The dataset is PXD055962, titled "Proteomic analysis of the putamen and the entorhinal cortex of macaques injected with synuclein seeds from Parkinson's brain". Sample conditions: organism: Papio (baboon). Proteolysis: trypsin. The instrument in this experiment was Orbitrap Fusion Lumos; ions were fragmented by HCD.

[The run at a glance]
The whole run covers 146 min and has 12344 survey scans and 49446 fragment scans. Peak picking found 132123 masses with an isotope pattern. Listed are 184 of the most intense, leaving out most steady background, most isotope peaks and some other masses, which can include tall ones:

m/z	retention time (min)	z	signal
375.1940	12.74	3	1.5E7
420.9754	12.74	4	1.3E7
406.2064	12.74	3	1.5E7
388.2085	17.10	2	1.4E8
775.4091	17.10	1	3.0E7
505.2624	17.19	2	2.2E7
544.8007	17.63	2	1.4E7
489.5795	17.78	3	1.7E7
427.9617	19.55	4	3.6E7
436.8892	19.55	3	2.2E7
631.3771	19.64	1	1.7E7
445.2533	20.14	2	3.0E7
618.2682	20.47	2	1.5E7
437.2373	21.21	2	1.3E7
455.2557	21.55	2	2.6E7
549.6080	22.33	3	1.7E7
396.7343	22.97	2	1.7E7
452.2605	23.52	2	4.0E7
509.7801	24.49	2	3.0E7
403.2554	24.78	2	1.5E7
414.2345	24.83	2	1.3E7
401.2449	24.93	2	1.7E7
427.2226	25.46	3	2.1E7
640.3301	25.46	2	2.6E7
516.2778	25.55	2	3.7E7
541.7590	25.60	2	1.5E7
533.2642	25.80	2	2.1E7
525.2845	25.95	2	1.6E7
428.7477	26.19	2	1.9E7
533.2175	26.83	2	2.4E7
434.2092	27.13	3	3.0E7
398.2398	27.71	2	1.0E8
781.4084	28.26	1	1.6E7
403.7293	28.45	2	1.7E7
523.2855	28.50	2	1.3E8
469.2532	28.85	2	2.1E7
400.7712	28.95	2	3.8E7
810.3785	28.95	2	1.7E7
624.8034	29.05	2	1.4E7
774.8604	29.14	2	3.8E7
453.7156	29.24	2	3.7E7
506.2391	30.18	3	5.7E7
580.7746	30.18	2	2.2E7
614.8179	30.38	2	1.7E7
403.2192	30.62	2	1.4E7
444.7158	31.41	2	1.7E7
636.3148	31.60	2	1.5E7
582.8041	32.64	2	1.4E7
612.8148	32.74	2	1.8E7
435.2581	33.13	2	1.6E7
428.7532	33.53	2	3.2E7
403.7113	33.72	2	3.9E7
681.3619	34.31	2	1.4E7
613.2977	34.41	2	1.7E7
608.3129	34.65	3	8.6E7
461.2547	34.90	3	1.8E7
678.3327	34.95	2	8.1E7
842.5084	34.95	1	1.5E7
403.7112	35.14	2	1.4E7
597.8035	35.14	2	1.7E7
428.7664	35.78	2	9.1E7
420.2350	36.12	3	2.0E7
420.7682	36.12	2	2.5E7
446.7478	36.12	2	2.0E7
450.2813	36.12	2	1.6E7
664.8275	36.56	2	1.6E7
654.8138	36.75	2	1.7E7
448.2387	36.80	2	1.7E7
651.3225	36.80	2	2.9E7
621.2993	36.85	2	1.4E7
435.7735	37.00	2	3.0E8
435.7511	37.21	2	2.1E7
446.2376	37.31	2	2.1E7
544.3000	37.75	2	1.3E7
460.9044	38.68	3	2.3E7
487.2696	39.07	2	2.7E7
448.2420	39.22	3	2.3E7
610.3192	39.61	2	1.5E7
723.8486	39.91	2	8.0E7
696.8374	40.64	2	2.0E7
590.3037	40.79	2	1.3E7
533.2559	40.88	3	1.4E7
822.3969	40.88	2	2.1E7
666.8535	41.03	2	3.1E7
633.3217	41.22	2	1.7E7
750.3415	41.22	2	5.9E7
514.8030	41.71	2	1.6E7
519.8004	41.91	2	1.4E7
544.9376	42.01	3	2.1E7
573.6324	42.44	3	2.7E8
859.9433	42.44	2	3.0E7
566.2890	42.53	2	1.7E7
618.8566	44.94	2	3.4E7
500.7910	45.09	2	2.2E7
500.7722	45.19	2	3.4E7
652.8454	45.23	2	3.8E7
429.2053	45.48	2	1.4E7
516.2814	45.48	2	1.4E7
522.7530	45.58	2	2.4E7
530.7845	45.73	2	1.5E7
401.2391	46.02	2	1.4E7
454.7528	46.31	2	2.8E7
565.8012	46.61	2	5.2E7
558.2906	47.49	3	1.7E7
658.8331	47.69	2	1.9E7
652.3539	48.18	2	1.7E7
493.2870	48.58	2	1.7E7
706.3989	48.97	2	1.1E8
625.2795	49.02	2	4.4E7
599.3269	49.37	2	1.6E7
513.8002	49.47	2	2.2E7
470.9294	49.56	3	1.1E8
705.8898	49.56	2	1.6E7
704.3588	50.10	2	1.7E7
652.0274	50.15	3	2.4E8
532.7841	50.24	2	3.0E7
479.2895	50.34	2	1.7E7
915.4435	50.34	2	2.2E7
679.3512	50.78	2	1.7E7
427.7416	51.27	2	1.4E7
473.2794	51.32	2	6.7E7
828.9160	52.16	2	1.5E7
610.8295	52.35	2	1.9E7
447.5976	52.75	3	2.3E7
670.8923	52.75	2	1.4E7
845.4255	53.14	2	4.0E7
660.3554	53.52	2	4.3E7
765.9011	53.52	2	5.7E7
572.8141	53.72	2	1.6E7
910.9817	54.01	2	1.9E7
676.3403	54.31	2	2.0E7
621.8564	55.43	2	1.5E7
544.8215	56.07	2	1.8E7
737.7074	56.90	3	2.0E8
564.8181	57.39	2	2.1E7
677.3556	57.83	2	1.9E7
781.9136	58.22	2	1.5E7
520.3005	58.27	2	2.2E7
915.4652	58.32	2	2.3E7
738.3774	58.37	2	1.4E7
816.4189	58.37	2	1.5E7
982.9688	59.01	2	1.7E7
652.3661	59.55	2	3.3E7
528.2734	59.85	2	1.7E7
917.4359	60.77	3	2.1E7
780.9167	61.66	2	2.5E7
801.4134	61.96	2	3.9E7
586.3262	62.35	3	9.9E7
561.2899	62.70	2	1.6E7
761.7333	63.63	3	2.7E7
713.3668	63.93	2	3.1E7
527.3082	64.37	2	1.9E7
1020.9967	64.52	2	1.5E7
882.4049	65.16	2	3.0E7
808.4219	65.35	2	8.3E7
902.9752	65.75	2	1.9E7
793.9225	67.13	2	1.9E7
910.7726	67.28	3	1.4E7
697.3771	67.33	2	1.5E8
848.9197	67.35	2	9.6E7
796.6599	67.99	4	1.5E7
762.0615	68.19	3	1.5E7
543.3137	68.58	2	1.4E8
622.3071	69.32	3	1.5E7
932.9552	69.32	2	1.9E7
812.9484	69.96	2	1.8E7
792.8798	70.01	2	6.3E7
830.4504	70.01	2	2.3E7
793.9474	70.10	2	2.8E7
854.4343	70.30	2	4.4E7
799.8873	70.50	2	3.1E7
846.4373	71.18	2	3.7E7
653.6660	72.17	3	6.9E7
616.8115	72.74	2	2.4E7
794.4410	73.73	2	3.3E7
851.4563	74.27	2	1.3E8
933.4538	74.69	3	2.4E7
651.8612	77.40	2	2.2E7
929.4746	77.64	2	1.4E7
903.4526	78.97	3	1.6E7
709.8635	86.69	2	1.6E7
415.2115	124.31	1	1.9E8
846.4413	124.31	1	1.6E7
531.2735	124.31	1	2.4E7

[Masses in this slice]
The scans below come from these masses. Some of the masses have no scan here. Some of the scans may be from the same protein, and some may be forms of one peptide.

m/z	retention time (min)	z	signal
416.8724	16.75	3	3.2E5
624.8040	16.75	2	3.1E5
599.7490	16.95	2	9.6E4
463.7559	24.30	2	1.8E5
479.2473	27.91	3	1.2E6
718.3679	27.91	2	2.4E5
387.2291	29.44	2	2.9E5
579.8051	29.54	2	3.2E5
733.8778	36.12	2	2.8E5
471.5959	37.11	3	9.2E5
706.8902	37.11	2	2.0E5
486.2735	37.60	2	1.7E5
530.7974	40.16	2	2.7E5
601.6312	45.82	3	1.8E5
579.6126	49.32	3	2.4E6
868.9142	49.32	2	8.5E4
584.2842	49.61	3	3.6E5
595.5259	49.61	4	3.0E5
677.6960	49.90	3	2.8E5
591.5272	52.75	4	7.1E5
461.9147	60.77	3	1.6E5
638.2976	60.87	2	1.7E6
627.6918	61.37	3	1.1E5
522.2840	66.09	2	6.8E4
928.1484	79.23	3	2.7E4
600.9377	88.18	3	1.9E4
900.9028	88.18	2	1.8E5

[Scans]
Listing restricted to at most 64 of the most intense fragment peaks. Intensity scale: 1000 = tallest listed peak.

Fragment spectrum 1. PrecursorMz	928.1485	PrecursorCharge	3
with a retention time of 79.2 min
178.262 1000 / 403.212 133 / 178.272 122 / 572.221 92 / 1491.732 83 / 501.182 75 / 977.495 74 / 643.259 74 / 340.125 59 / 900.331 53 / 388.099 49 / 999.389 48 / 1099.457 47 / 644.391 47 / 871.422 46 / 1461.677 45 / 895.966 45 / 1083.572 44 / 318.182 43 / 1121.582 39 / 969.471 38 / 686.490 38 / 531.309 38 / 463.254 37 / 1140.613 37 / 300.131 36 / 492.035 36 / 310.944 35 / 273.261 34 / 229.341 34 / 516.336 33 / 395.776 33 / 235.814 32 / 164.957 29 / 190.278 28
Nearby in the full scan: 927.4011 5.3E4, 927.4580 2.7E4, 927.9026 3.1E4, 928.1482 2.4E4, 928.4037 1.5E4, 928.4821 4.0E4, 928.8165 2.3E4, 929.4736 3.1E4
Assigned peaks:
403.212: y3+ +PMR
531.309: y4+ +K
644.391: y5+ +I
1121.582: y9+
1491.732: y12+ +NQQ
895.966: y15++ +SLV
977.495: y16++ +Y
1083.572: y18++ +LV
300.131: b3+ +NGQ
340.125: b4-NH3+
318.182: int(GFI)
463.254: int(LVYS)
First choice: NGQGFILVYSLVNQQSFQDIKPMR (probable)
Source protein: Ras-related protein Rap-2 (RAP2B, A0A096N9G0, Papio anubis)

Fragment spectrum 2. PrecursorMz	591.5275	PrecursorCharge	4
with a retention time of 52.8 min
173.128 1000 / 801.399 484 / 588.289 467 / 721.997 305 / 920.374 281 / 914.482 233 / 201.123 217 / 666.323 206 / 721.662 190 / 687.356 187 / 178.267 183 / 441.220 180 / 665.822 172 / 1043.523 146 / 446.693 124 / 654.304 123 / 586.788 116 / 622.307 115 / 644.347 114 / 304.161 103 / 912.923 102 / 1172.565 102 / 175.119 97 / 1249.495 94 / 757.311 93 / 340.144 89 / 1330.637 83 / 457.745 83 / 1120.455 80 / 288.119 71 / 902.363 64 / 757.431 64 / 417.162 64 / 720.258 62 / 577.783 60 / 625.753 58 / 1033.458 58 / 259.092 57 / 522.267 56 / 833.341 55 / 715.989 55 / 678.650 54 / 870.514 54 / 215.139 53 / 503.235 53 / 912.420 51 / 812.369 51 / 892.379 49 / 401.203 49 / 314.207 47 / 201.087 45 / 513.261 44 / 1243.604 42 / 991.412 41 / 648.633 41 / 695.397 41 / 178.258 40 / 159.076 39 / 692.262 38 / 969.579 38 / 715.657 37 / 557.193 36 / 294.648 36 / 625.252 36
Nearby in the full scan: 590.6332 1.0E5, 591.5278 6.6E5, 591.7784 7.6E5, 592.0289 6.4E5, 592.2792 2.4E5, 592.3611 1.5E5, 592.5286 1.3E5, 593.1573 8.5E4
Assigned peaks:
175.119: y1+ +R
304.161: y2+ +E
441.220: y3+ +H
588.289: y4+ +F
294.648: y4++
687.356: y5+ +V
801.399: y6+ +N
401.203: y6++
914.482: y7+ +L
457.745: y7++
1043.523: y8+ +E
522.267: y8++
1172.565: y9+ +E
586.788: y9++
1243.604: y10+ +A
622.307: y10++
1330.637: y11+ +S
665.822: y11++
912.420: y15++
654.304: y16+++ +H
721.662: y18+++ +MA
201.123: b2+ +TV
757.311: b7+
920.374: b8+ +Y
1033.458: b9+ +L
513.261: y8-H2O++
577.783: y9-H2O++
902.363: b8-H2O+
173.128: a2+
892.379: a8+
159.076: int(SA)
201.087: int(AE)
259.092: int(EE)
288.119: int(SAE)
340.144: int(MAH)
417.162: int(SAEE)
666.323: y11++ iso1
721.997: y18+++ iso1
912.923: y15++ iso1
First choice: TVMAHGC(+57.02)YLSAEELNVFHER (secure)
Source protein: Guanine deaminase (GDA, A0A096P1R9, Papio anubis)
Likely also present: TLVLIGAQGVGR, 2+, precursor 592.36. Ions: b2+ 215.139, b3+ 314.207, y7+ 644.347, y8+ 757.431, y9+ 870.514, y10+ 969.579

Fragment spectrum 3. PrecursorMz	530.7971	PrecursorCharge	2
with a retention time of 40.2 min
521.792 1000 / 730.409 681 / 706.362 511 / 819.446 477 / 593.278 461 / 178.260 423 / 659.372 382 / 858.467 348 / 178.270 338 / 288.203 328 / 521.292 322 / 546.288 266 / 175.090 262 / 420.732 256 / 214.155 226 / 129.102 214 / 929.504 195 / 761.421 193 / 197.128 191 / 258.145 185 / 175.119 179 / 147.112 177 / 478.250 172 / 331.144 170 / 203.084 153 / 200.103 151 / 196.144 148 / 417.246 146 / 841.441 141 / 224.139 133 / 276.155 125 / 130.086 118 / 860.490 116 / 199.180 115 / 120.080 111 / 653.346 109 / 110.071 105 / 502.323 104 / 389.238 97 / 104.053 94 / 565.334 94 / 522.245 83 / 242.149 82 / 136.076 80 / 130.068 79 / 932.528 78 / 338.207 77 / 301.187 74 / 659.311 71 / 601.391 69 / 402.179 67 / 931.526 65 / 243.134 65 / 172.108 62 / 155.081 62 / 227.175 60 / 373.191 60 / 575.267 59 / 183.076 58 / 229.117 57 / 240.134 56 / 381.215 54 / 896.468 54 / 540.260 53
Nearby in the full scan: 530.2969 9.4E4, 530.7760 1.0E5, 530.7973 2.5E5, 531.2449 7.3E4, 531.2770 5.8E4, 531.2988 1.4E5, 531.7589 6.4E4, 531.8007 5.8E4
Assigned peaks:
147.112: y1+ +K
276.155: y2+ +E
478.250: y4+ +TT
593.278: y5+ +D
706.362: y6+ +L
819.446: y7+ +L
932.528: y8+ +L
242.149: b2+ +QL
129.102: y1-H2O+
130.086: y1-NH3+
258.145: y2-H2O+
575.267: y5-H2O+
224.139: b2-H2O+
338.207: b3-NH3+
565.334: b5-H2O+
896.468: b8-H2O+
214.155: a2+
521.792: precursor-H2O++
First choice: QLLLDTTEK (secure)
Source protein: Spectrin beta chain (SPTBN2, A0A096MRI4, Papio anubis)

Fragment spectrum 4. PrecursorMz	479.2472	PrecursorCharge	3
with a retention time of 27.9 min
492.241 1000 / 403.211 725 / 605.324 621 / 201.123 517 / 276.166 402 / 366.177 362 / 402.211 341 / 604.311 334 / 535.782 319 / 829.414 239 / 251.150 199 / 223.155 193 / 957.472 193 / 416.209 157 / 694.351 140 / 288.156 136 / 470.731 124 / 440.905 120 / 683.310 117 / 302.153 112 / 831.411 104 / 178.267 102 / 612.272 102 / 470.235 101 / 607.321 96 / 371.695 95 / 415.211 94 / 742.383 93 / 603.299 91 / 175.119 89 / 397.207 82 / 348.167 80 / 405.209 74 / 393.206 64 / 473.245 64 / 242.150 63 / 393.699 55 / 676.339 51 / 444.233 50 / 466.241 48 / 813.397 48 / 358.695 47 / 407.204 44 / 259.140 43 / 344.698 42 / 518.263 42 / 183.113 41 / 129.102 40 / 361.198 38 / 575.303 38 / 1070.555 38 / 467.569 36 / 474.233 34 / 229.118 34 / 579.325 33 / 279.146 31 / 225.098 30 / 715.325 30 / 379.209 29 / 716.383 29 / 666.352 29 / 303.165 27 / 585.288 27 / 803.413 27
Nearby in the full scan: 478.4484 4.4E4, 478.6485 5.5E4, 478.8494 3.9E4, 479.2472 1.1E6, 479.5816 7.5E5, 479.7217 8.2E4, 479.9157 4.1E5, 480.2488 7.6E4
Assigned peaks:
175.119: y1+ +R
276.166: y2+ +T
405.209: y3+ +E
492.241: y4+ +S
605.324: y5+ +I
303.165: y5++
742.383: y6+ +H
371.695: y6++
829.414: y7+ +S
415.211: y7++
957.472: y8+ +Q
1070.555: y9+ +I
535.782: y9++
604.311: y10++ +H
403.211: y10+++
440.905: y11+++ +L
229.118: b2+ +DL
366.177: b3+ +H
607.321: b5+ +IQ
694.351: b6+ +S
831.411: b7+ +H
416.209: b7++
259.140: y2-NH3+
474.233: y4-H2O+
470.235: y8-H2O++
470.731: y8-NH3++
348.167: b3-H2O+
676.339: b6-H2O+
813.397: b7-H2O+
407.204: b7-H2O++
201.123: a2+
579.325: a5+
666.352: a6+
803.413: a7+
473.245: precursor-H2O+++
223.155: int(LH-CO)
225.098: int(SH)
242.150: int(IQ)
251.150: int(LH)
379.209: int(HIQ)
466.241: int(HIQS)
First choice: DLHIQSHISETR (secure)
Source protein: Guanine deaminase (GDA, A0A096P1R9, Papio anubis)

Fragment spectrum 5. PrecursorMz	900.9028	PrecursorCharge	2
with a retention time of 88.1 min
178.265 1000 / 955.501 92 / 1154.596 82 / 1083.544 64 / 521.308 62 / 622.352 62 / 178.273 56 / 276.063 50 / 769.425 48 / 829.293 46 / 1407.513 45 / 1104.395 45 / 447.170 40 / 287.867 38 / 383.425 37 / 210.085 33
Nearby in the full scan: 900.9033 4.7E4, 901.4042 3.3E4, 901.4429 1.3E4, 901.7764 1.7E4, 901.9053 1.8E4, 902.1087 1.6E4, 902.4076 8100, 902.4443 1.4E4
Assigned peaks:
521.308: y4+
622.352: y5+ +T
769.425: y6+ +F
955.501: y7+ +W
1083.544: y8+ +Q
1154.596: y9+ +A
276.063: b2+ +DC(+57.02)
First choice: DC(+57.02)GNEAAQWFTNFLK (secure)
Source protein: Mitochondrial amidoxime reducing component 2 (MTARC2, A0A096MMN6, Papio anubis)

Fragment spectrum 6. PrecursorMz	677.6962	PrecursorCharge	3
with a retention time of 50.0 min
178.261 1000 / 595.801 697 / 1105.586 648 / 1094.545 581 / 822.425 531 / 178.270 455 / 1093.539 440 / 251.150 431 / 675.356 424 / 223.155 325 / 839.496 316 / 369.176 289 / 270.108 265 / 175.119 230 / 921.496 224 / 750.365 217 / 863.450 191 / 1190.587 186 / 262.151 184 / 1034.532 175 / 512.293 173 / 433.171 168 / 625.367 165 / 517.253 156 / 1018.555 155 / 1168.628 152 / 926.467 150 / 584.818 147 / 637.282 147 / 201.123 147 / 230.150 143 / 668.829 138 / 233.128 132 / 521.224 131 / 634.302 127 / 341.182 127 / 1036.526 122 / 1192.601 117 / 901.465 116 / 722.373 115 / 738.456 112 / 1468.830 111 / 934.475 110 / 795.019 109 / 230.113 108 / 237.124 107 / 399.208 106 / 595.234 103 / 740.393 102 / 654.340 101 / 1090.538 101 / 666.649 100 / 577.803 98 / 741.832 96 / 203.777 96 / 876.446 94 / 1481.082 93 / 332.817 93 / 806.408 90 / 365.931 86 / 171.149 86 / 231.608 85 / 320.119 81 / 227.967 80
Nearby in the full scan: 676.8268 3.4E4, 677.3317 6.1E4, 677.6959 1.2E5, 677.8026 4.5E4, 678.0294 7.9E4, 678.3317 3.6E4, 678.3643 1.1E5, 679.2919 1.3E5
Assigned peaks:
625.367: y5+
738.456: y6+ +I
839.496: y7+ +T
1168.628: y10+ +NSQ
584.818: y10++
901.465: y15++
230.150: b2+ +TK
637.282: b5+ +DEY
750.365: b6+ +L
863.450: b7+ +I
934.475: b16-NH3++
722.373: a6+
First choice: TKDEYLINSQTIEHIVK (probable)
Source protein: Isoleucine--tRNA ligase, mitochondrial (IARS2, A0A096NAX3, Papio anubis)

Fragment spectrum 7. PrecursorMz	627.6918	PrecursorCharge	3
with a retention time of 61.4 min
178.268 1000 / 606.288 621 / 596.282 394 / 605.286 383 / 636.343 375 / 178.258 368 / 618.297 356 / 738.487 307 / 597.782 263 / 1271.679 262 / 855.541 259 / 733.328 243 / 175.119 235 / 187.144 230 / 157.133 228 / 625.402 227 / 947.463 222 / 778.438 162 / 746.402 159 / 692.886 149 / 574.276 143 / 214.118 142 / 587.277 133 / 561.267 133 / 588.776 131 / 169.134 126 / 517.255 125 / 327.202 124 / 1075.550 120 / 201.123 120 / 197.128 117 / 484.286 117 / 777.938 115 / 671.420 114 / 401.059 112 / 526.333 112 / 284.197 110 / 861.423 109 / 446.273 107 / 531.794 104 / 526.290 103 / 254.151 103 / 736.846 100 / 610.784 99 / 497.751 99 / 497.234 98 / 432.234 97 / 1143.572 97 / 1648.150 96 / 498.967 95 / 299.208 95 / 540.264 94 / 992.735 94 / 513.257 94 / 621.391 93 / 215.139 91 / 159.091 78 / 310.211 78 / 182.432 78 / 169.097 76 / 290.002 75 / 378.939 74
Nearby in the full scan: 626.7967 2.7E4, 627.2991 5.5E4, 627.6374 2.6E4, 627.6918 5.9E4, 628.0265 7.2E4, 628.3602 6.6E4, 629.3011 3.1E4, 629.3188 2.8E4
Assigned peaks:
746.402: y6+
861.423: y7+ +D
1075.550: y9+ +TL
1271.679: y11+ +PV
636.343: y11++
692.886: y12++ +L
777.938: y14++ +AV
214.118: b3+ +AAA
327.202: b4+ +I
299.208: a4+
778.438: y14++ iso1
First choice: AAAIAVLPVTLDTPMNRK (probable)
Source protein: Dihydropteridine reductase (QDPR, A0A2I3NDF6, Papio anubis)

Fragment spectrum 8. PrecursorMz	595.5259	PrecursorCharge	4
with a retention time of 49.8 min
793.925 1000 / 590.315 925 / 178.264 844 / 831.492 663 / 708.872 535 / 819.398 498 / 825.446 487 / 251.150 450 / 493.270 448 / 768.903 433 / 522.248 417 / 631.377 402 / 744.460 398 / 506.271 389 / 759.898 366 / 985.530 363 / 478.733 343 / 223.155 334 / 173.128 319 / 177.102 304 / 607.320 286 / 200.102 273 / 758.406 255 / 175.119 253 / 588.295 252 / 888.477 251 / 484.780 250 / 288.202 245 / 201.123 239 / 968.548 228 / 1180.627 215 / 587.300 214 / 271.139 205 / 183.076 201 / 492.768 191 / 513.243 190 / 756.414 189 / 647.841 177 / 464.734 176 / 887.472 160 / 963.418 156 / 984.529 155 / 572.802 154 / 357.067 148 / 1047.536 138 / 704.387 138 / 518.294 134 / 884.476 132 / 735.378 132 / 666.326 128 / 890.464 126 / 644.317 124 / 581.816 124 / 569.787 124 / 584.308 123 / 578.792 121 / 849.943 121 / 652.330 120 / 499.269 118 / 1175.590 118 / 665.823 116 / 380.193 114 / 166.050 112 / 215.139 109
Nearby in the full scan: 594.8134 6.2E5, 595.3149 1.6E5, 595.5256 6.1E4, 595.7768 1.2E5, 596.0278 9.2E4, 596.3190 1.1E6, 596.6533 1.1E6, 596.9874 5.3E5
Against scan 2, this peptide measures about 15.99 Da heavier. The peaks in common include scan 2's b2+, y1+, y4+ and y11++.
Assigned peaks:
175.119: y1+ +R
588.295: y4+ +FHE
665.823: y11++
201.123: b2+ +TV
173.128: a2+
666.326: y11++ iso1
First choice: TVM(+15.99)AHGC(+57.02)YLSAEELNVFHER (uncertain)
Source protein: Guanine deaminase (GDA, A0A096P1R9, Papio anubis), if the peptide is right

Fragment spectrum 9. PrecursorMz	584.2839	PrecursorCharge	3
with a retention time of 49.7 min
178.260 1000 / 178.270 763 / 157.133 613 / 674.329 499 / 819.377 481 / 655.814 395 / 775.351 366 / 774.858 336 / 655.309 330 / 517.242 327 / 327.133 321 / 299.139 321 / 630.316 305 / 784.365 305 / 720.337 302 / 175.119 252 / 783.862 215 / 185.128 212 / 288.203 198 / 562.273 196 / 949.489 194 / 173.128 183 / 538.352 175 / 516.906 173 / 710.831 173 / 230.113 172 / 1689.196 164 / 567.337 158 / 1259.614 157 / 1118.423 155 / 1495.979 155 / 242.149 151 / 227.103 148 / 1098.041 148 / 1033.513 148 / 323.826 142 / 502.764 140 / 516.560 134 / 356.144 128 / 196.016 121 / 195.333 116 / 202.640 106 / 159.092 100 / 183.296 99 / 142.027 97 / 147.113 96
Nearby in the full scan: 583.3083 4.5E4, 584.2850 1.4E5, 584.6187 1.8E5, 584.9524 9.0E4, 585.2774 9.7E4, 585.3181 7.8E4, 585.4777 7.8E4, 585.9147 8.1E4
Assigned peaks:
175.119: y1+ +R
288.203: y2+ +I
674.329: y5+ +PC(+57.02)E
949.489: y7+ +FK
562.273: y8++ +C(+71.04)
655.309: y9++ +W
783.862: y11++ +QE
819.377: y12++ +A
185.128: b2+ +LA
710.831: y10-H2O++
774.858: y11-H2O++
775.351: y11-NH3++
157.133: a2+
159.092: Imm-W
655.814: y9++ iso1
784.365: y11++ iso1
First choice: LAQEWC(+71.04)FKPC(+57.02)EIR (probable)
Source protein: Guanine deaminase (GDA, A0A096P1R9, Papio anubis)

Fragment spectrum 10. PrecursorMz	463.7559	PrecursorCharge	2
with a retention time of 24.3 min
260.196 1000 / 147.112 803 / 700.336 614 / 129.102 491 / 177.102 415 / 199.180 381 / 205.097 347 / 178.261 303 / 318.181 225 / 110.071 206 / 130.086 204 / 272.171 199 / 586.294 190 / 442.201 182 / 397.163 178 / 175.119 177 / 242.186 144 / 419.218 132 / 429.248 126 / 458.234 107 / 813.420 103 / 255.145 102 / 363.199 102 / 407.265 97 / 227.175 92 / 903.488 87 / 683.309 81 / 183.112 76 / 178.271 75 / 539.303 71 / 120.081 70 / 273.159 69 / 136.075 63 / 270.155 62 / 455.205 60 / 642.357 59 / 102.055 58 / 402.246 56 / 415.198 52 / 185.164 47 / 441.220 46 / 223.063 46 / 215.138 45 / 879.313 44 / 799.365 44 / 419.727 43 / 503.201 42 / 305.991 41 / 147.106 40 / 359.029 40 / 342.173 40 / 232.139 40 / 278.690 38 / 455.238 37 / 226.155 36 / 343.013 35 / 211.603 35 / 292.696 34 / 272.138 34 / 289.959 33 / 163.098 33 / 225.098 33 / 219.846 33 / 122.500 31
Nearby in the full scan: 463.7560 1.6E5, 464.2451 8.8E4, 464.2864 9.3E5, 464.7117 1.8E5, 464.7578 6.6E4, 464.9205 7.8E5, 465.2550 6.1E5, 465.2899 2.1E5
Assigned peaks:
175.119: y1+ +R
272.171: y2+ +P
458.234: y4+ +GE
586.294: y6+ +GA
700.336: y7+ +N
813.420: y8+ +L
227.175: b2+ +IL
255.145: y2-NH3+
683.309: y7-NH3+
199.180: a2+
455.238: precursor-NH3++
102.055: Imm-E
First choice: ILNGAGEPR (secure)
Source protein: Calcium-transporting ATPase (ATP2B2, A0A2I3LLL0, Papio anubis)

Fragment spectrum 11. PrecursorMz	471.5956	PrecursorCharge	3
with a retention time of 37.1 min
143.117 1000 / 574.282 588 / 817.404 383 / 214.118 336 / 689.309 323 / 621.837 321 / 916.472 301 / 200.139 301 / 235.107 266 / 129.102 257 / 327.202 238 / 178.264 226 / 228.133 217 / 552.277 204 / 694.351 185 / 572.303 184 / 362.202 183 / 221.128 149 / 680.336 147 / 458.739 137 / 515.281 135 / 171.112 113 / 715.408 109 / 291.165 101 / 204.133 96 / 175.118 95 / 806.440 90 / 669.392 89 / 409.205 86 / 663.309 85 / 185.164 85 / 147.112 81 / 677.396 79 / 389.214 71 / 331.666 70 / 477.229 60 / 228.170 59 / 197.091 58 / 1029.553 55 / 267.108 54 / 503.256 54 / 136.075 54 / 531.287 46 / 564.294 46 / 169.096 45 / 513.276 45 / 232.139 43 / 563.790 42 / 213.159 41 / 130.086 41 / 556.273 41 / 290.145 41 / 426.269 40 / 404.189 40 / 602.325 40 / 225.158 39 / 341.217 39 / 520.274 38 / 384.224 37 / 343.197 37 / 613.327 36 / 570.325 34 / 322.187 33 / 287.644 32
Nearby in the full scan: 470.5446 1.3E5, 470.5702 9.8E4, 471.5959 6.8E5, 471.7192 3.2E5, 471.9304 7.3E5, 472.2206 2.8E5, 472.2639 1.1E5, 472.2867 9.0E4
Assigned peaks:
147.112: y1+ +K
204.133: y2+ +G
291.165: y3+ +S
362.202: y4+ +A
477.229: y5+ +D
574.282: y6+ +P
287.644: y6++
689.309: y7+ +D
817.404: y8+ +K
409.205: y8++
916.472: y9+ +V
458.739: y9++
1029.553: y10+ +I
515.281: y10++
572.303: y11++ +N
621.837: y12++ +V
171.112: b2+ +GI
384.224: b4+ +VN
129.102: y1-H2O+
130.086: y1-NH3+
556.273: y6-H2O+
563.790: y11-NH3++
613.327: y12-NH3++
143.117: a2+
185.164: int(IV-CO)
200.139: int(NI-CO)
213.159: int(IV)
214.118: int(VN)
228.133: int(NI)
228.170: int(VK)
327.202: int(IVN)
343.197: int(VKD)
426.269: int(VNIV)
564.294: y11-NH3++ iso1
First choice: GIVNIVKDPDASGK (secure)
Source protein: NADH dehydrogenase [ubiquinone] 1 alpha subcomplex subunit 9, mitochondrial (NDUFA9, A0A096MT44, Papio anubis)

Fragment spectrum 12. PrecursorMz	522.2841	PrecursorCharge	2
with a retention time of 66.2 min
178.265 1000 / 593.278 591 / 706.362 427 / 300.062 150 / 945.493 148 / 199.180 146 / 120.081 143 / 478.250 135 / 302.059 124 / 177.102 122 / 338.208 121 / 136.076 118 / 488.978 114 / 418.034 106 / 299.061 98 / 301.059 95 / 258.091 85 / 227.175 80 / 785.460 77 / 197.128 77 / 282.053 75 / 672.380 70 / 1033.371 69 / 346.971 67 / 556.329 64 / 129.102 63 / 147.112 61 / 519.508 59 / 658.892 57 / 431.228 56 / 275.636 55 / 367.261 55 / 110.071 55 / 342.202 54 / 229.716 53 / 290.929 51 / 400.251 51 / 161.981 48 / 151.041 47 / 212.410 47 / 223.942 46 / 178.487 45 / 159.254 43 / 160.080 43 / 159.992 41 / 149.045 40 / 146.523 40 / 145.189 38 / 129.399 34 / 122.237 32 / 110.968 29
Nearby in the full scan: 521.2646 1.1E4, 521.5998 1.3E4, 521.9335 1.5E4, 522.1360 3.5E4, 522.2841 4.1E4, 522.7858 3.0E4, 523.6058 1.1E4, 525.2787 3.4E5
Against scan 3, the neutral mass is about 17.03 Da lighter. The peaks in common include that scan's y1+, y4+, y5+ and y6+.
Assigned peaks:
147.112: y1+ +K
478.250: y4+ +TTE
593.278: y5+ +D
706.362: y6+ +L
338.208: b3+ +(-17.03)-QLL
129.102: y1-H2O+
197.128: a2+
342.202: int(LLD)
First choice: (-17.03)-QLLLDTTEK (secure)
Source protein: Spectrin beta chain (SPTBN2, A0A096MRI4, Papio anubis)

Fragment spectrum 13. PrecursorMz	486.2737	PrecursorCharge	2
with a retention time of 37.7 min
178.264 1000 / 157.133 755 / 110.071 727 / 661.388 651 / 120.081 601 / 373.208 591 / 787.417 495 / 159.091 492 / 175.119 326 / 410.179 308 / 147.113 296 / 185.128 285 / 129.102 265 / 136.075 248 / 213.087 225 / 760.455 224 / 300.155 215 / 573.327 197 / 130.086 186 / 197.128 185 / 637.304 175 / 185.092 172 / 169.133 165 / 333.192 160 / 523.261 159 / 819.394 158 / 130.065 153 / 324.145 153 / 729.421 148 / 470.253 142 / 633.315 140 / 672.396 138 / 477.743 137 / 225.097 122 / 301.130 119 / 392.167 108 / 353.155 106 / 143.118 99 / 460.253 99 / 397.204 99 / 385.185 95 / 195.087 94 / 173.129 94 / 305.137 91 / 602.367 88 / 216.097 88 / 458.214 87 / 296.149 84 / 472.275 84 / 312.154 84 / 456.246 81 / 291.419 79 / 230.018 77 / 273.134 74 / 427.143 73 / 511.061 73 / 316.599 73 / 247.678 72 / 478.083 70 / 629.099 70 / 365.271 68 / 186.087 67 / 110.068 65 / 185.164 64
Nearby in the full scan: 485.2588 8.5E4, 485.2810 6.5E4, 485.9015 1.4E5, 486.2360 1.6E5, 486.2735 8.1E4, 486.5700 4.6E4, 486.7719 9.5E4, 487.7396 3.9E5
Assigned peaks:
147.113: y1+ +K
373.208: y3+ +PE
472.275: y4+ +V
573.327: y5+ +T
672.396: y6+ +V
787.417: y7+ +D
185.128: b2+ +AL
300.155: b3+ +D
129.102: y1-H2O+
130.086: y1-NH3+
157.133: a2+
First choice: ALDVTVPEK (secure)
Source protein: RING-type E3 ubiquitin transferase (FSD1L, A0A2I3MDC4, Papio anubis)
Likely also present: HSQGINWYHWK, 3+, precursor 485.90. Ions: b2+ 225.097, y2+ 333.192, b3+ 353.155, b4+ 410.179, y3+ 470.253, b5+ 523.261, y4+ 633.315, b6+ 637.304, y5+ 819.394

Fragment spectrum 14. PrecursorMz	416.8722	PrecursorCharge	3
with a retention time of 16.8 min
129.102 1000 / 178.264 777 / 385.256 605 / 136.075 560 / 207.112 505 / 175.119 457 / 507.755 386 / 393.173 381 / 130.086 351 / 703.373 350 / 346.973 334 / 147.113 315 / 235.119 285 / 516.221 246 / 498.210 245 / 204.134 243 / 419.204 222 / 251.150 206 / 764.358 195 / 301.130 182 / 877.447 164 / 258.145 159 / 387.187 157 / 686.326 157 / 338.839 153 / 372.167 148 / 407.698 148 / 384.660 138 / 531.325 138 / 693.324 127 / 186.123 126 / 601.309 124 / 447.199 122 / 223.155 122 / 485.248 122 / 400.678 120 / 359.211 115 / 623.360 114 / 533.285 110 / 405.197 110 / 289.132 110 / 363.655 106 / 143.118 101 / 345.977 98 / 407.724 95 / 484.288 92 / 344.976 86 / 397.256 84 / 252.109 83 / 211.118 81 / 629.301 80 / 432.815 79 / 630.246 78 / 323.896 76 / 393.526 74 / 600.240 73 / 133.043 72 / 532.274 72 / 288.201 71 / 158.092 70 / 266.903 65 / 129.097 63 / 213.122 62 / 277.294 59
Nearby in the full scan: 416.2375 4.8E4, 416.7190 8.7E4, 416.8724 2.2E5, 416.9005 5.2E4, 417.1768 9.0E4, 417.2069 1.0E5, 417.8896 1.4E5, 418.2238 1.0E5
Assigned peaks:
147.113: y1+ +K
405.197: y3+ +EE
533.285: y4+ +K
693.324: y5+ +C(+57.02)
764.358: y6+ +A
877.447: y7+ +L
507.755: y8++ +H
338.839: y8+++
372.167: b3+ +AYH
485.248: b4+ +L
129.102: y1-H2O+
130.086: y1-NH3+
258.145: y2-H2O+
387.187: y3-H2O+
207.112: a2+
133.043: Imm-C(cam)
136.075: Imm-Y
First choice: AYHLAC(+57.02)KEEK (secure)
Source protein: Protein kinase C and casein kinase substrate in neurons protein 1 (PACSIN1, A0A096NHL6, Papio anubis)

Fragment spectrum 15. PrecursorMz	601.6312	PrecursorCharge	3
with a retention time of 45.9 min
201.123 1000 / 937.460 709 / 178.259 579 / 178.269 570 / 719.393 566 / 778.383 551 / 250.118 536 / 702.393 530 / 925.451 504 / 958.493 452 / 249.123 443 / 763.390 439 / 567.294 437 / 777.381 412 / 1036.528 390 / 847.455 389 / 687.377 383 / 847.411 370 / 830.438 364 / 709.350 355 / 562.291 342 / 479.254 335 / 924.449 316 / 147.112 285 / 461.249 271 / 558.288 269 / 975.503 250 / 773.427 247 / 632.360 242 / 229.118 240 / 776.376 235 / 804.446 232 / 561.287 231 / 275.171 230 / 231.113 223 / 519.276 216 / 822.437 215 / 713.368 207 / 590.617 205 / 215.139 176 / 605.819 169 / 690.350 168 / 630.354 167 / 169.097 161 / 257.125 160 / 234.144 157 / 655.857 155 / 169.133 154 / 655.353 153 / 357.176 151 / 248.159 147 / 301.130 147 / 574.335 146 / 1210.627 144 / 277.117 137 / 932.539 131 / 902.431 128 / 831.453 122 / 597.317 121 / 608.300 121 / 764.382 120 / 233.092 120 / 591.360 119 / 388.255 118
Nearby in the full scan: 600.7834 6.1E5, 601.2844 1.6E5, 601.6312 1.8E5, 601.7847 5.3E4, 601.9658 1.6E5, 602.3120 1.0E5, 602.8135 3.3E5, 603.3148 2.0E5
Assigned peaks:
147.112: y1+ +K
248.159: y2+ +T
804.446: y7+
932.539: y8+ +K
1210.627: y10+ +YD
605.819: y10++
655.353: y11++ +V
763.390: y13++ +TD
250.118: a2+
655.857: y11++ iso1
First choice: NYTDVYDKN(+0.98)NLLTTK (uncertain) / NYTDVYDKNN(+0.98)LLTTK (uncertain)
Source protein: Guanine deaminase (GDA, A0A096P1R9, Papio anubis)

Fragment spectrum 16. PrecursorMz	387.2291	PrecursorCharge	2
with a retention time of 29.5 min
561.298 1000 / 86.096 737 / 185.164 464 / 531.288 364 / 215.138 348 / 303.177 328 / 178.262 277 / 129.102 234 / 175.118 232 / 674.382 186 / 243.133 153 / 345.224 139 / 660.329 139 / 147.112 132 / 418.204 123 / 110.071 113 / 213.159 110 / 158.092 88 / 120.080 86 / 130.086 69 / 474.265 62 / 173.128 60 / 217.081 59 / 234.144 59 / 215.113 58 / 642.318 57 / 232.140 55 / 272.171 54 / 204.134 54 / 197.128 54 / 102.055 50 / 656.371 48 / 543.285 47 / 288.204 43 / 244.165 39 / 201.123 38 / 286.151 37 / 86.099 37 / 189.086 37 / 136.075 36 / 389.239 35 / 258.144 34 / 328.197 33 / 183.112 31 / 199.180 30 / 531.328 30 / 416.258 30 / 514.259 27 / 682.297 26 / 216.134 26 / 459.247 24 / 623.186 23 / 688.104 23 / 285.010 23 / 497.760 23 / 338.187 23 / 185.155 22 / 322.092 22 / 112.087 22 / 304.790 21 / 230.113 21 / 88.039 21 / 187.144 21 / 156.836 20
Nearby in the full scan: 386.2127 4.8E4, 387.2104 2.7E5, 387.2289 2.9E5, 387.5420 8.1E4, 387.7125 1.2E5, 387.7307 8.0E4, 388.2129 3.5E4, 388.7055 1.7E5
Assigned peaks:
175.118: y1+ +R
232.140: y2+ +G
345.224: y3+ +L
474.265: y4+ +E
561.298: y5+ +S
674.382: y6+ +L
213.159: b2+ +VL
158.092: y1-NH3+
215.113: y2-NH3+
328.197: y3-NH3+
543.285: y5-H2O+
656.371: y6-H2O+
185.164: a2+
173.128: int(LS-CO)
183.112: int(LS-H2O)
189.086: int(SE-CO)
201.123: int(LS)
215.138: int(EL-CO)
217.081: int(SE)
243.133: int(EL)
86.096: Imm-L/I
102.055: Imm-E
112.087: Imm-R-NH3
First choice: VLSELGR (secure)
Source protein: Isoleucine--tRNA ligase, mitochondrial (IARS2, A0A096NAX3, Papio anubis)

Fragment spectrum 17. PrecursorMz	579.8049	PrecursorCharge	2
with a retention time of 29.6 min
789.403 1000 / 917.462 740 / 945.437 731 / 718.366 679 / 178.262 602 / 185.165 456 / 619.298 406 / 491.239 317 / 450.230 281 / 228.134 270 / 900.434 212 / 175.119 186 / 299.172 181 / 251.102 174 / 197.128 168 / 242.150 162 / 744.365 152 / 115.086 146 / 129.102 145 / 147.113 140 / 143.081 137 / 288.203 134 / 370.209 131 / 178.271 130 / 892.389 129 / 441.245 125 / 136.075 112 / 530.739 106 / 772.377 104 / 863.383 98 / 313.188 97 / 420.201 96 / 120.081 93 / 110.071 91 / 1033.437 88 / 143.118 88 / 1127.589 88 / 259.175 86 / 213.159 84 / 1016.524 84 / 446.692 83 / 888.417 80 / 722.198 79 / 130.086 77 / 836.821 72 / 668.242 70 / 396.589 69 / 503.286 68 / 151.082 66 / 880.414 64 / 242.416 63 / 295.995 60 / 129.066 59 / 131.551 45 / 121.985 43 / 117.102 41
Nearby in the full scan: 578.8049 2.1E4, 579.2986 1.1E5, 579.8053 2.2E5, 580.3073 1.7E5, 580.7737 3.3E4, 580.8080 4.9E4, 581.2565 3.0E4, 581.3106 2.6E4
Assigned peaks:
175.119: y1+ +R
420.201: y3+ +MN
491.239: y4+ +A
619.298: y5+ +Q
718.366: y6+ +V
789.403: y7+ +A
917.462: y8+ +Q
1016.524: y9+ +V
143.081: b2+ +AA
242.150: b3+ +V
370.209: b4+ +Q
441.245: b5+ +A
772.377: y7-NH3+
900.434: y8-NH3+
115.086: a2+
228.134: int(VQ)
299.172: int(AVQ)
First choice: AAVQAVQAMNR (secure)
Source protein: Guanylate kinase (A0A096MP41, Papio anubis)

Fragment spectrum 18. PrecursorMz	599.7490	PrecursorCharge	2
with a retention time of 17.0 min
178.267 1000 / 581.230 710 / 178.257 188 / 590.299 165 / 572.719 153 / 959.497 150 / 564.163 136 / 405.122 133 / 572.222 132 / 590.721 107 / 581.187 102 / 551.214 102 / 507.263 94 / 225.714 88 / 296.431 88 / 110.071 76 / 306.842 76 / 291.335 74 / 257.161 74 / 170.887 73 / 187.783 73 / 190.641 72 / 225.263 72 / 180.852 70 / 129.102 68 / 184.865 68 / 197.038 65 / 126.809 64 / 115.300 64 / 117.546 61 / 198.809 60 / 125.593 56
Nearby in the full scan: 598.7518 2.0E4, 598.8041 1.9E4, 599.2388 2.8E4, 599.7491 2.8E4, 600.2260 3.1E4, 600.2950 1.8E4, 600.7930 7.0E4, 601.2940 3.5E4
Assigned peaks: no ion series assigned
First choice: no reliable match

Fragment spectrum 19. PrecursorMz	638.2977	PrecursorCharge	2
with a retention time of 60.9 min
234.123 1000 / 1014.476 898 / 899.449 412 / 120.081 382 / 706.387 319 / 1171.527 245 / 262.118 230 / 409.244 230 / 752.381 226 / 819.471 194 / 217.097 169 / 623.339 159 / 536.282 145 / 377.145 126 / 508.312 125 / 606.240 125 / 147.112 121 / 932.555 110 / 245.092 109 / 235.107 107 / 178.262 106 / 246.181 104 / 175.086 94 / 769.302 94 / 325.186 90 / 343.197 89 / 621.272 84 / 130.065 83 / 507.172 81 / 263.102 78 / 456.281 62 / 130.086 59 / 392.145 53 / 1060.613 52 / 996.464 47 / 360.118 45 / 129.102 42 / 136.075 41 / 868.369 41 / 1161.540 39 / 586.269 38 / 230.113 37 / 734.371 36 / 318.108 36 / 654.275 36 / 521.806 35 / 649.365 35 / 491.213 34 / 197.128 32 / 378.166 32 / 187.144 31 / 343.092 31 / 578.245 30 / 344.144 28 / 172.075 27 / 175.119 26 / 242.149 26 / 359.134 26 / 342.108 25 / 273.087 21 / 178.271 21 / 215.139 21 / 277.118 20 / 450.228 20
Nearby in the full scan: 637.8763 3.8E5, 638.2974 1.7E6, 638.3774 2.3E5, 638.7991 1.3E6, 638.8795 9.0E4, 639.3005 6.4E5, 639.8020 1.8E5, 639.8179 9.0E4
Assigned peaks:
147.112: y1+ +K
246.181: y2+ +V
409.244: y3+ +Y
508.312: y4+ +V
623.339: y5+ +D
752.381: y6+ +E
899.449: y7+ +F
450.228: y7++
1014.476: y8+ +D
1161.540: y9+ +F
262.118: b2+ +NF
377.145: b3+ +D
129.102: y1-H2O+
130.086: y1-NH3+
734.371: y6-H2O+
996.464: y8-H2O+
245.092: b2-NH3+
359.134: b3-H2O+
360.118: b3-NH3+
234.123: a2+
235.107: int(FD-CO)
263.102: int(FD)
277.118: int(FE)
344.144: int(EDV)
378.166: int(DVY)
392.145: int(DFE)
491.213: int(FEDV)
507.172: int(DFED)
120.081: Imm-F
136.075: Imm-Y
First choice: NFDFEDVYVK (secure)
Source protein: NADH dehydrogenase [ubiquinone] 1 alpha subcomplex subunit 9, mitochondrial (NDUFA9, A0A096MT44, Papio anubis)

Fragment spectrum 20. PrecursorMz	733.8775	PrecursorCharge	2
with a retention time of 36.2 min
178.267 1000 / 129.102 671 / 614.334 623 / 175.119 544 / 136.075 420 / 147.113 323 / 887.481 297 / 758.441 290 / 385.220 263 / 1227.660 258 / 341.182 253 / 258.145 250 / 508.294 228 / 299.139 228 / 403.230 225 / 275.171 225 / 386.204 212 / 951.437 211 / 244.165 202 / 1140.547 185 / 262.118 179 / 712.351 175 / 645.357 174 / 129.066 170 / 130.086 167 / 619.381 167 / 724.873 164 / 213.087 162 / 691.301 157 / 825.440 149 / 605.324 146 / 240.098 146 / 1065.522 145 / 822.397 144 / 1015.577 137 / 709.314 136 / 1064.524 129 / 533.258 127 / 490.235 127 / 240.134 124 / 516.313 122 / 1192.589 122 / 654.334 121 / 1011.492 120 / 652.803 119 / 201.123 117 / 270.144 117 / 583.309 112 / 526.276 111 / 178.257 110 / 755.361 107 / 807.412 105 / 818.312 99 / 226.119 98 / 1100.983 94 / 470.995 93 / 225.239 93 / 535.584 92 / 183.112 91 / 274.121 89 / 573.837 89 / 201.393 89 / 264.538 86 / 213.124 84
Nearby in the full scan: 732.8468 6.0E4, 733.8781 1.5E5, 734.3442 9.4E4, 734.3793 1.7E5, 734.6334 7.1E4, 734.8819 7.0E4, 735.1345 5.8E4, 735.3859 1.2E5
Assigned peaks:
147.113: y1+ +K
275.171: y2+ +Q
403.230: y3+ +Q
516.313: y4+ +I
645.357: y5+ +E
758.441: y6+ +L
887.481: y7+ +E
1015.577: y8+ +K
508.294: y8++
1227.660: y10+ +PD
614.334: y10++
240.098: b2+ +(-17.03)-QQ
709.314: b6+
822.397: b7+ +L
951.437: b8+ +E
1064.524: b9+ +I
1192.589: b10+ +Q
129.102: y1-H2O+
130.086: y1-NH3+
258.145: y2-NH3+
385.220: y3-H2O+
386.204: y3-NH3+
605.324: y10-H2O++
691.301: b6-H2O+
724.873: precursor-H2O++
341.182: int(PDK)
583.309: int(PDKEL)
712.351: int(PDKELE)
1065.522: b9+ iso1
First choice: (-17.03)-QQPDKELEIQQK (secure)
Source protein: Isoleucine--tRNA ligase, mitochondrial (IARS2, A0A096NAX3, Papio anubis)

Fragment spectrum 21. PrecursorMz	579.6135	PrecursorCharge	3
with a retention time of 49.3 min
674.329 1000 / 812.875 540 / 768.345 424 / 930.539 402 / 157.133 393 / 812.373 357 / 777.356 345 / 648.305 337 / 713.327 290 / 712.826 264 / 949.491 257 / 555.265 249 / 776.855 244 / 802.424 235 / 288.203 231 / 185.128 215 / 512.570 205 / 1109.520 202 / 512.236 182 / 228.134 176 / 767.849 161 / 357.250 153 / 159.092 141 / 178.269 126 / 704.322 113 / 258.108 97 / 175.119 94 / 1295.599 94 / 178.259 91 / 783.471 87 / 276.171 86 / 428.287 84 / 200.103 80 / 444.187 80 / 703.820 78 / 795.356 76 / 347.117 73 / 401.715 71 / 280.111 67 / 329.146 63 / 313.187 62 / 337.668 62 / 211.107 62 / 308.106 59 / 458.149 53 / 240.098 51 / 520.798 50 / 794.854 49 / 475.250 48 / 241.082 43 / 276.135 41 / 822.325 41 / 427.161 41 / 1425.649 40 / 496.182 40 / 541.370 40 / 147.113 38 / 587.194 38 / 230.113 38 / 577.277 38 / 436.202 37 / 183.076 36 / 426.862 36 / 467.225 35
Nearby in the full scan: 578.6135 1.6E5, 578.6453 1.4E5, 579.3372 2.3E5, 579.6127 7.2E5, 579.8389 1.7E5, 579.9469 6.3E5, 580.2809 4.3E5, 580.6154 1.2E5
Relative to scan 9, this peptide measures about 14.01 Da lighter. Shared peaks include scan 9's b2+, y1+, y2+, y5+ and y7+. Shifted by that mass, divided by the ion's charge: scan 9's y8++ to 555.265, y9++ to 648.305, y11++ to 776.855, y12++ to 812.373.
Assigned peaks:
175.119: y1+ +R
288.203: y2+ +I
577.277: y4+ +C(+57.02)E
674.329: y5+ +P
337.668: y5++
802.424: y6+ +K
401.715: y6++
949.491: y7+ +F
475.250: y7++
1109.520: y8+ +C(+57.02)
555.265: y8++
1295.599: y9+ +W
648.305: y9++
712.826: y10++ +E
776.855: y11++ +Q
812.373: y12++ +A
185.128: b2+ +LA
313.187: b3+ +Q
703.820: y10-H2O++
767.849: y11-H2O++
768.345: y11-NH3++
157.133: a2+
200.103: int(AQ)
230.113: int(QE-CO)
240.098: int(QE-H2O)
258.108: int(QE)
276.171: int(FK)
280.111: int(C(+57.02)F-CO)
308.106: int(C(+57.02)F)
329.146: int(AQE)
347.117: int(WC(+57.02))
436.202: int(C(+57.02)FK)
444.187: int(QEW)
159.092: Imm-W
704.322: y10-H2O++ iso1
713.327: y10++ iso1
777.356: y11++ iso1
812.875: y12++ iso1
First choice: LAQEWC(+57.02)FKPC(+57.02)EIR (secure)
Source protein: Guanine deaminase (GDA, A0A096P1R9, Papio anubis)
Likely also present: VQFNQIAPLK, 2+, precursor 579.34. Ions: y1+ 147.113, b2+ 228.134, y3+ 357.250, y4+ 428.287, y5+ 541.370, y7+ 783.471, y8+ 930.539

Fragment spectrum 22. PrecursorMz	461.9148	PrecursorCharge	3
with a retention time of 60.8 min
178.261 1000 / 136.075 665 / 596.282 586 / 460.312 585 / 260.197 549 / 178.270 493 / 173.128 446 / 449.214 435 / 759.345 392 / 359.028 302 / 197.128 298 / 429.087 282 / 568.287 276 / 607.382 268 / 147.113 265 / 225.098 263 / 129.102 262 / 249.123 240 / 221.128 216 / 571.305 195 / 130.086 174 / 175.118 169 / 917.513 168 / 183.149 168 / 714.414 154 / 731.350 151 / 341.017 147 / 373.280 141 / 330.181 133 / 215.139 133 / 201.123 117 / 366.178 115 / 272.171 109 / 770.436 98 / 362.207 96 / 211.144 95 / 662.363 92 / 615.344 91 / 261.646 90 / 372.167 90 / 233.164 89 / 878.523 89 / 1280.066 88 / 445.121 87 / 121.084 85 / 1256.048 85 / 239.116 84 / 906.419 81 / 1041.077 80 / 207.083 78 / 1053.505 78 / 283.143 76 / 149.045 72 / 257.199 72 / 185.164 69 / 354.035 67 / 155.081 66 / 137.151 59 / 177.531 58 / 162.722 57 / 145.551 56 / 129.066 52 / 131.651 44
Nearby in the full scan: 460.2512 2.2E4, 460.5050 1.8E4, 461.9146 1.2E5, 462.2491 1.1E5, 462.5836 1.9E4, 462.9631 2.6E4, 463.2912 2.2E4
Assigned peaks:
147.113: y1+ +K
260.197: y2+ +I
373.280: y3+ +I
460.312: y4+ +S
607.382: y5+ +F
770.436: y6+ +Y
917.513: y7+ +F
571.305: y9++ +SH
129.102: y1-H2O+
130.086: y1-NH3+
449.214: b4-H2O+
596.282: b5-H2O+
759.345: b6-H2O+
906.419: b7-H2O+
215.139: a2+
372.167: int(SHF)
136.075: Imm-Y
First choice: ELSHFYFSIIK (secure)
Source protein: Isoleucine--tRNA ligase, mitochondrial (IARS2, A0A096NAX3, Papio anubis)

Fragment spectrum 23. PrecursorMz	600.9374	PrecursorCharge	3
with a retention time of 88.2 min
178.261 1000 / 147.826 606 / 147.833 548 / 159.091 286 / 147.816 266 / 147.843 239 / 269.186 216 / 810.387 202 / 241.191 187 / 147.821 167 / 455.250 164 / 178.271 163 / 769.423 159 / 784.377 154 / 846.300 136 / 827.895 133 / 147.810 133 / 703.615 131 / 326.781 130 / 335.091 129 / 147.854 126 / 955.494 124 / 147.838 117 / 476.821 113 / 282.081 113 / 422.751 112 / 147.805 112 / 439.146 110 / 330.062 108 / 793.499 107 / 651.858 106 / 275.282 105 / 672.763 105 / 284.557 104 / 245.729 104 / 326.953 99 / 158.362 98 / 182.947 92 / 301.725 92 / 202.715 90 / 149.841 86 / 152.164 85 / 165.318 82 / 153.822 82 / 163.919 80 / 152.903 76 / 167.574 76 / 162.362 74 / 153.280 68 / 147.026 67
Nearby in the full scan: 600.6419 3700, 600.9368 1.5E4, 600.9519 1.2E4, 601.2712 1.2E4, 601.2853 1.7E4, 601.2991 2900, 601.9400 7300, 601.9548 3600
Assigned peaks:
769.423: y6+
955.494: y7+ +W
846.300: b8+
159.091: Imm-W
First choice: DC(+57.02)GNEAAQWFTNFLK (uncertain)
Source protein: Mitochondrial amidoxime reducing component 2 (MTARC2, A0A096MMN6, Papio anubis), if the peptide is right

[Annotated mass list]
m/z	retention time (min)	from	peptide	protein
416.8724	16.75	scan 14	AYHLAC(+57.02)KEEK	PACSIN1
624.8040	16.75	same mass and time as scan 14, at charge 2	AYHLAC(+57.02)KEEK	PACSIN1
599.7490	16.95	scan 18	not assigned	-
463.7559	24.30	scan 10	ILNGAGEPR	ATP2B2
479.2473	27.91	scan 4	DLHIQSHISETR	GDA
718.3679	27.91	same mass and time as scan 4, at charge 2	DLHIQSHISETR	GDA
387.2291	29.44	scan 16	VLSELGR	IARS2
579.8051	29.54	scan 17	AAVQAVQAMNR	Guanylate kinase (A0A096MP41)
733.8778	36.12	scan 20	(-17.03)-QQPDKELEIQQK	IARS2
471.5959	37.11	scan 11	GIVNIVKDPDASGK	NDUFA9
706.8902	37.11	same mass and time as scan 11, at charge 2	GIVNIVKDPDASGK	NDUFA9
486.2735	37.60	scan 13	ALDVTVPEK	FSD1L
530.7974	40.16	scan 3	QLLLDTTEK	SPTBN2
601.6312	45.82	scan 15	NYTDVYDKN(+0.98)NLLTTK (site uncertain)	GDA
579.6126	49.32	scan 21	LAQEWC(+57.02)FKPC(+57.02)EIR	GDA
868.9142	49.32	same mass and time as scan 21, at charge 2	LAQEWC(+57.02)FKPC(+57.02)EIR	GDA
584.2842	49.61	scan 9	LAQEWC(+71.04)FKPC(+57.02)EIR	GDA
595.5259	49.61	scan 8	TVM(+15.99)AHGC(+57.02)YLSAEELNVFHER (uncertain)	GDA, if the peptide is right
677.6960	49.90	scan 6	TKDEYLINSQTIEHIVK	IARS2
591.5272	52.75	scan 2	TVMAHGC(+57.02)YLSAEELNVFHER	GDA
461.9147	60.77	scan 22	ELSHFYFSIIK	IARS2
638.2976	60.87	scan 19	NFDFEDVYVK	NDUFA9
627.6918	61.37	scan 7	AAAIAVLPVTLDTPMNRK	QDPR
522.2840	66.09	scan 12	(-17.03)-QLLLDTTEK	SPTBN2
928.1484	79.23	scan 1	NGQGFILVYSLVNQQSFQDIKPMR	RAP2B
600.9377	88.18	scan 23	DC(+57.02)GNEAAQWFTNFLK (uncertain)	MTARC2, if the peptide is right
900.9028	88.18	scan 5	DC(+57.02)GNEAAQWFTNFLK	MTARC2

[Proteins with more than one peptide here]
- Scans 2, 4, 9, 15 and 21: 4 peptides of Guanine deaminase (GDA, A0A096P1R9, Papio anubis). These scans cover residues 54-66, 234-245 and 260-294 of its 472 residues. Scan 8 may belong here too.
- Scans 6, 16, 20 and 22: 4 peptides of Isoleucine--tRNA ligase, mitochondrial (IARS2, A0A096NAX3, Papio anubis). These scans cover residues 79-90, 164-170, 539-555 and 793-803 of its 1012 residues.
- Scans 11 and 19: 2 peptides of NADH dehydrogenase [ubiquinone] 1 alpha subcomplex subunit 9, mitochondrial (NDUFA9, A0A096MT44, Papio anubis). These scans cover residues 138-147 and 248-261 of its 377 residues.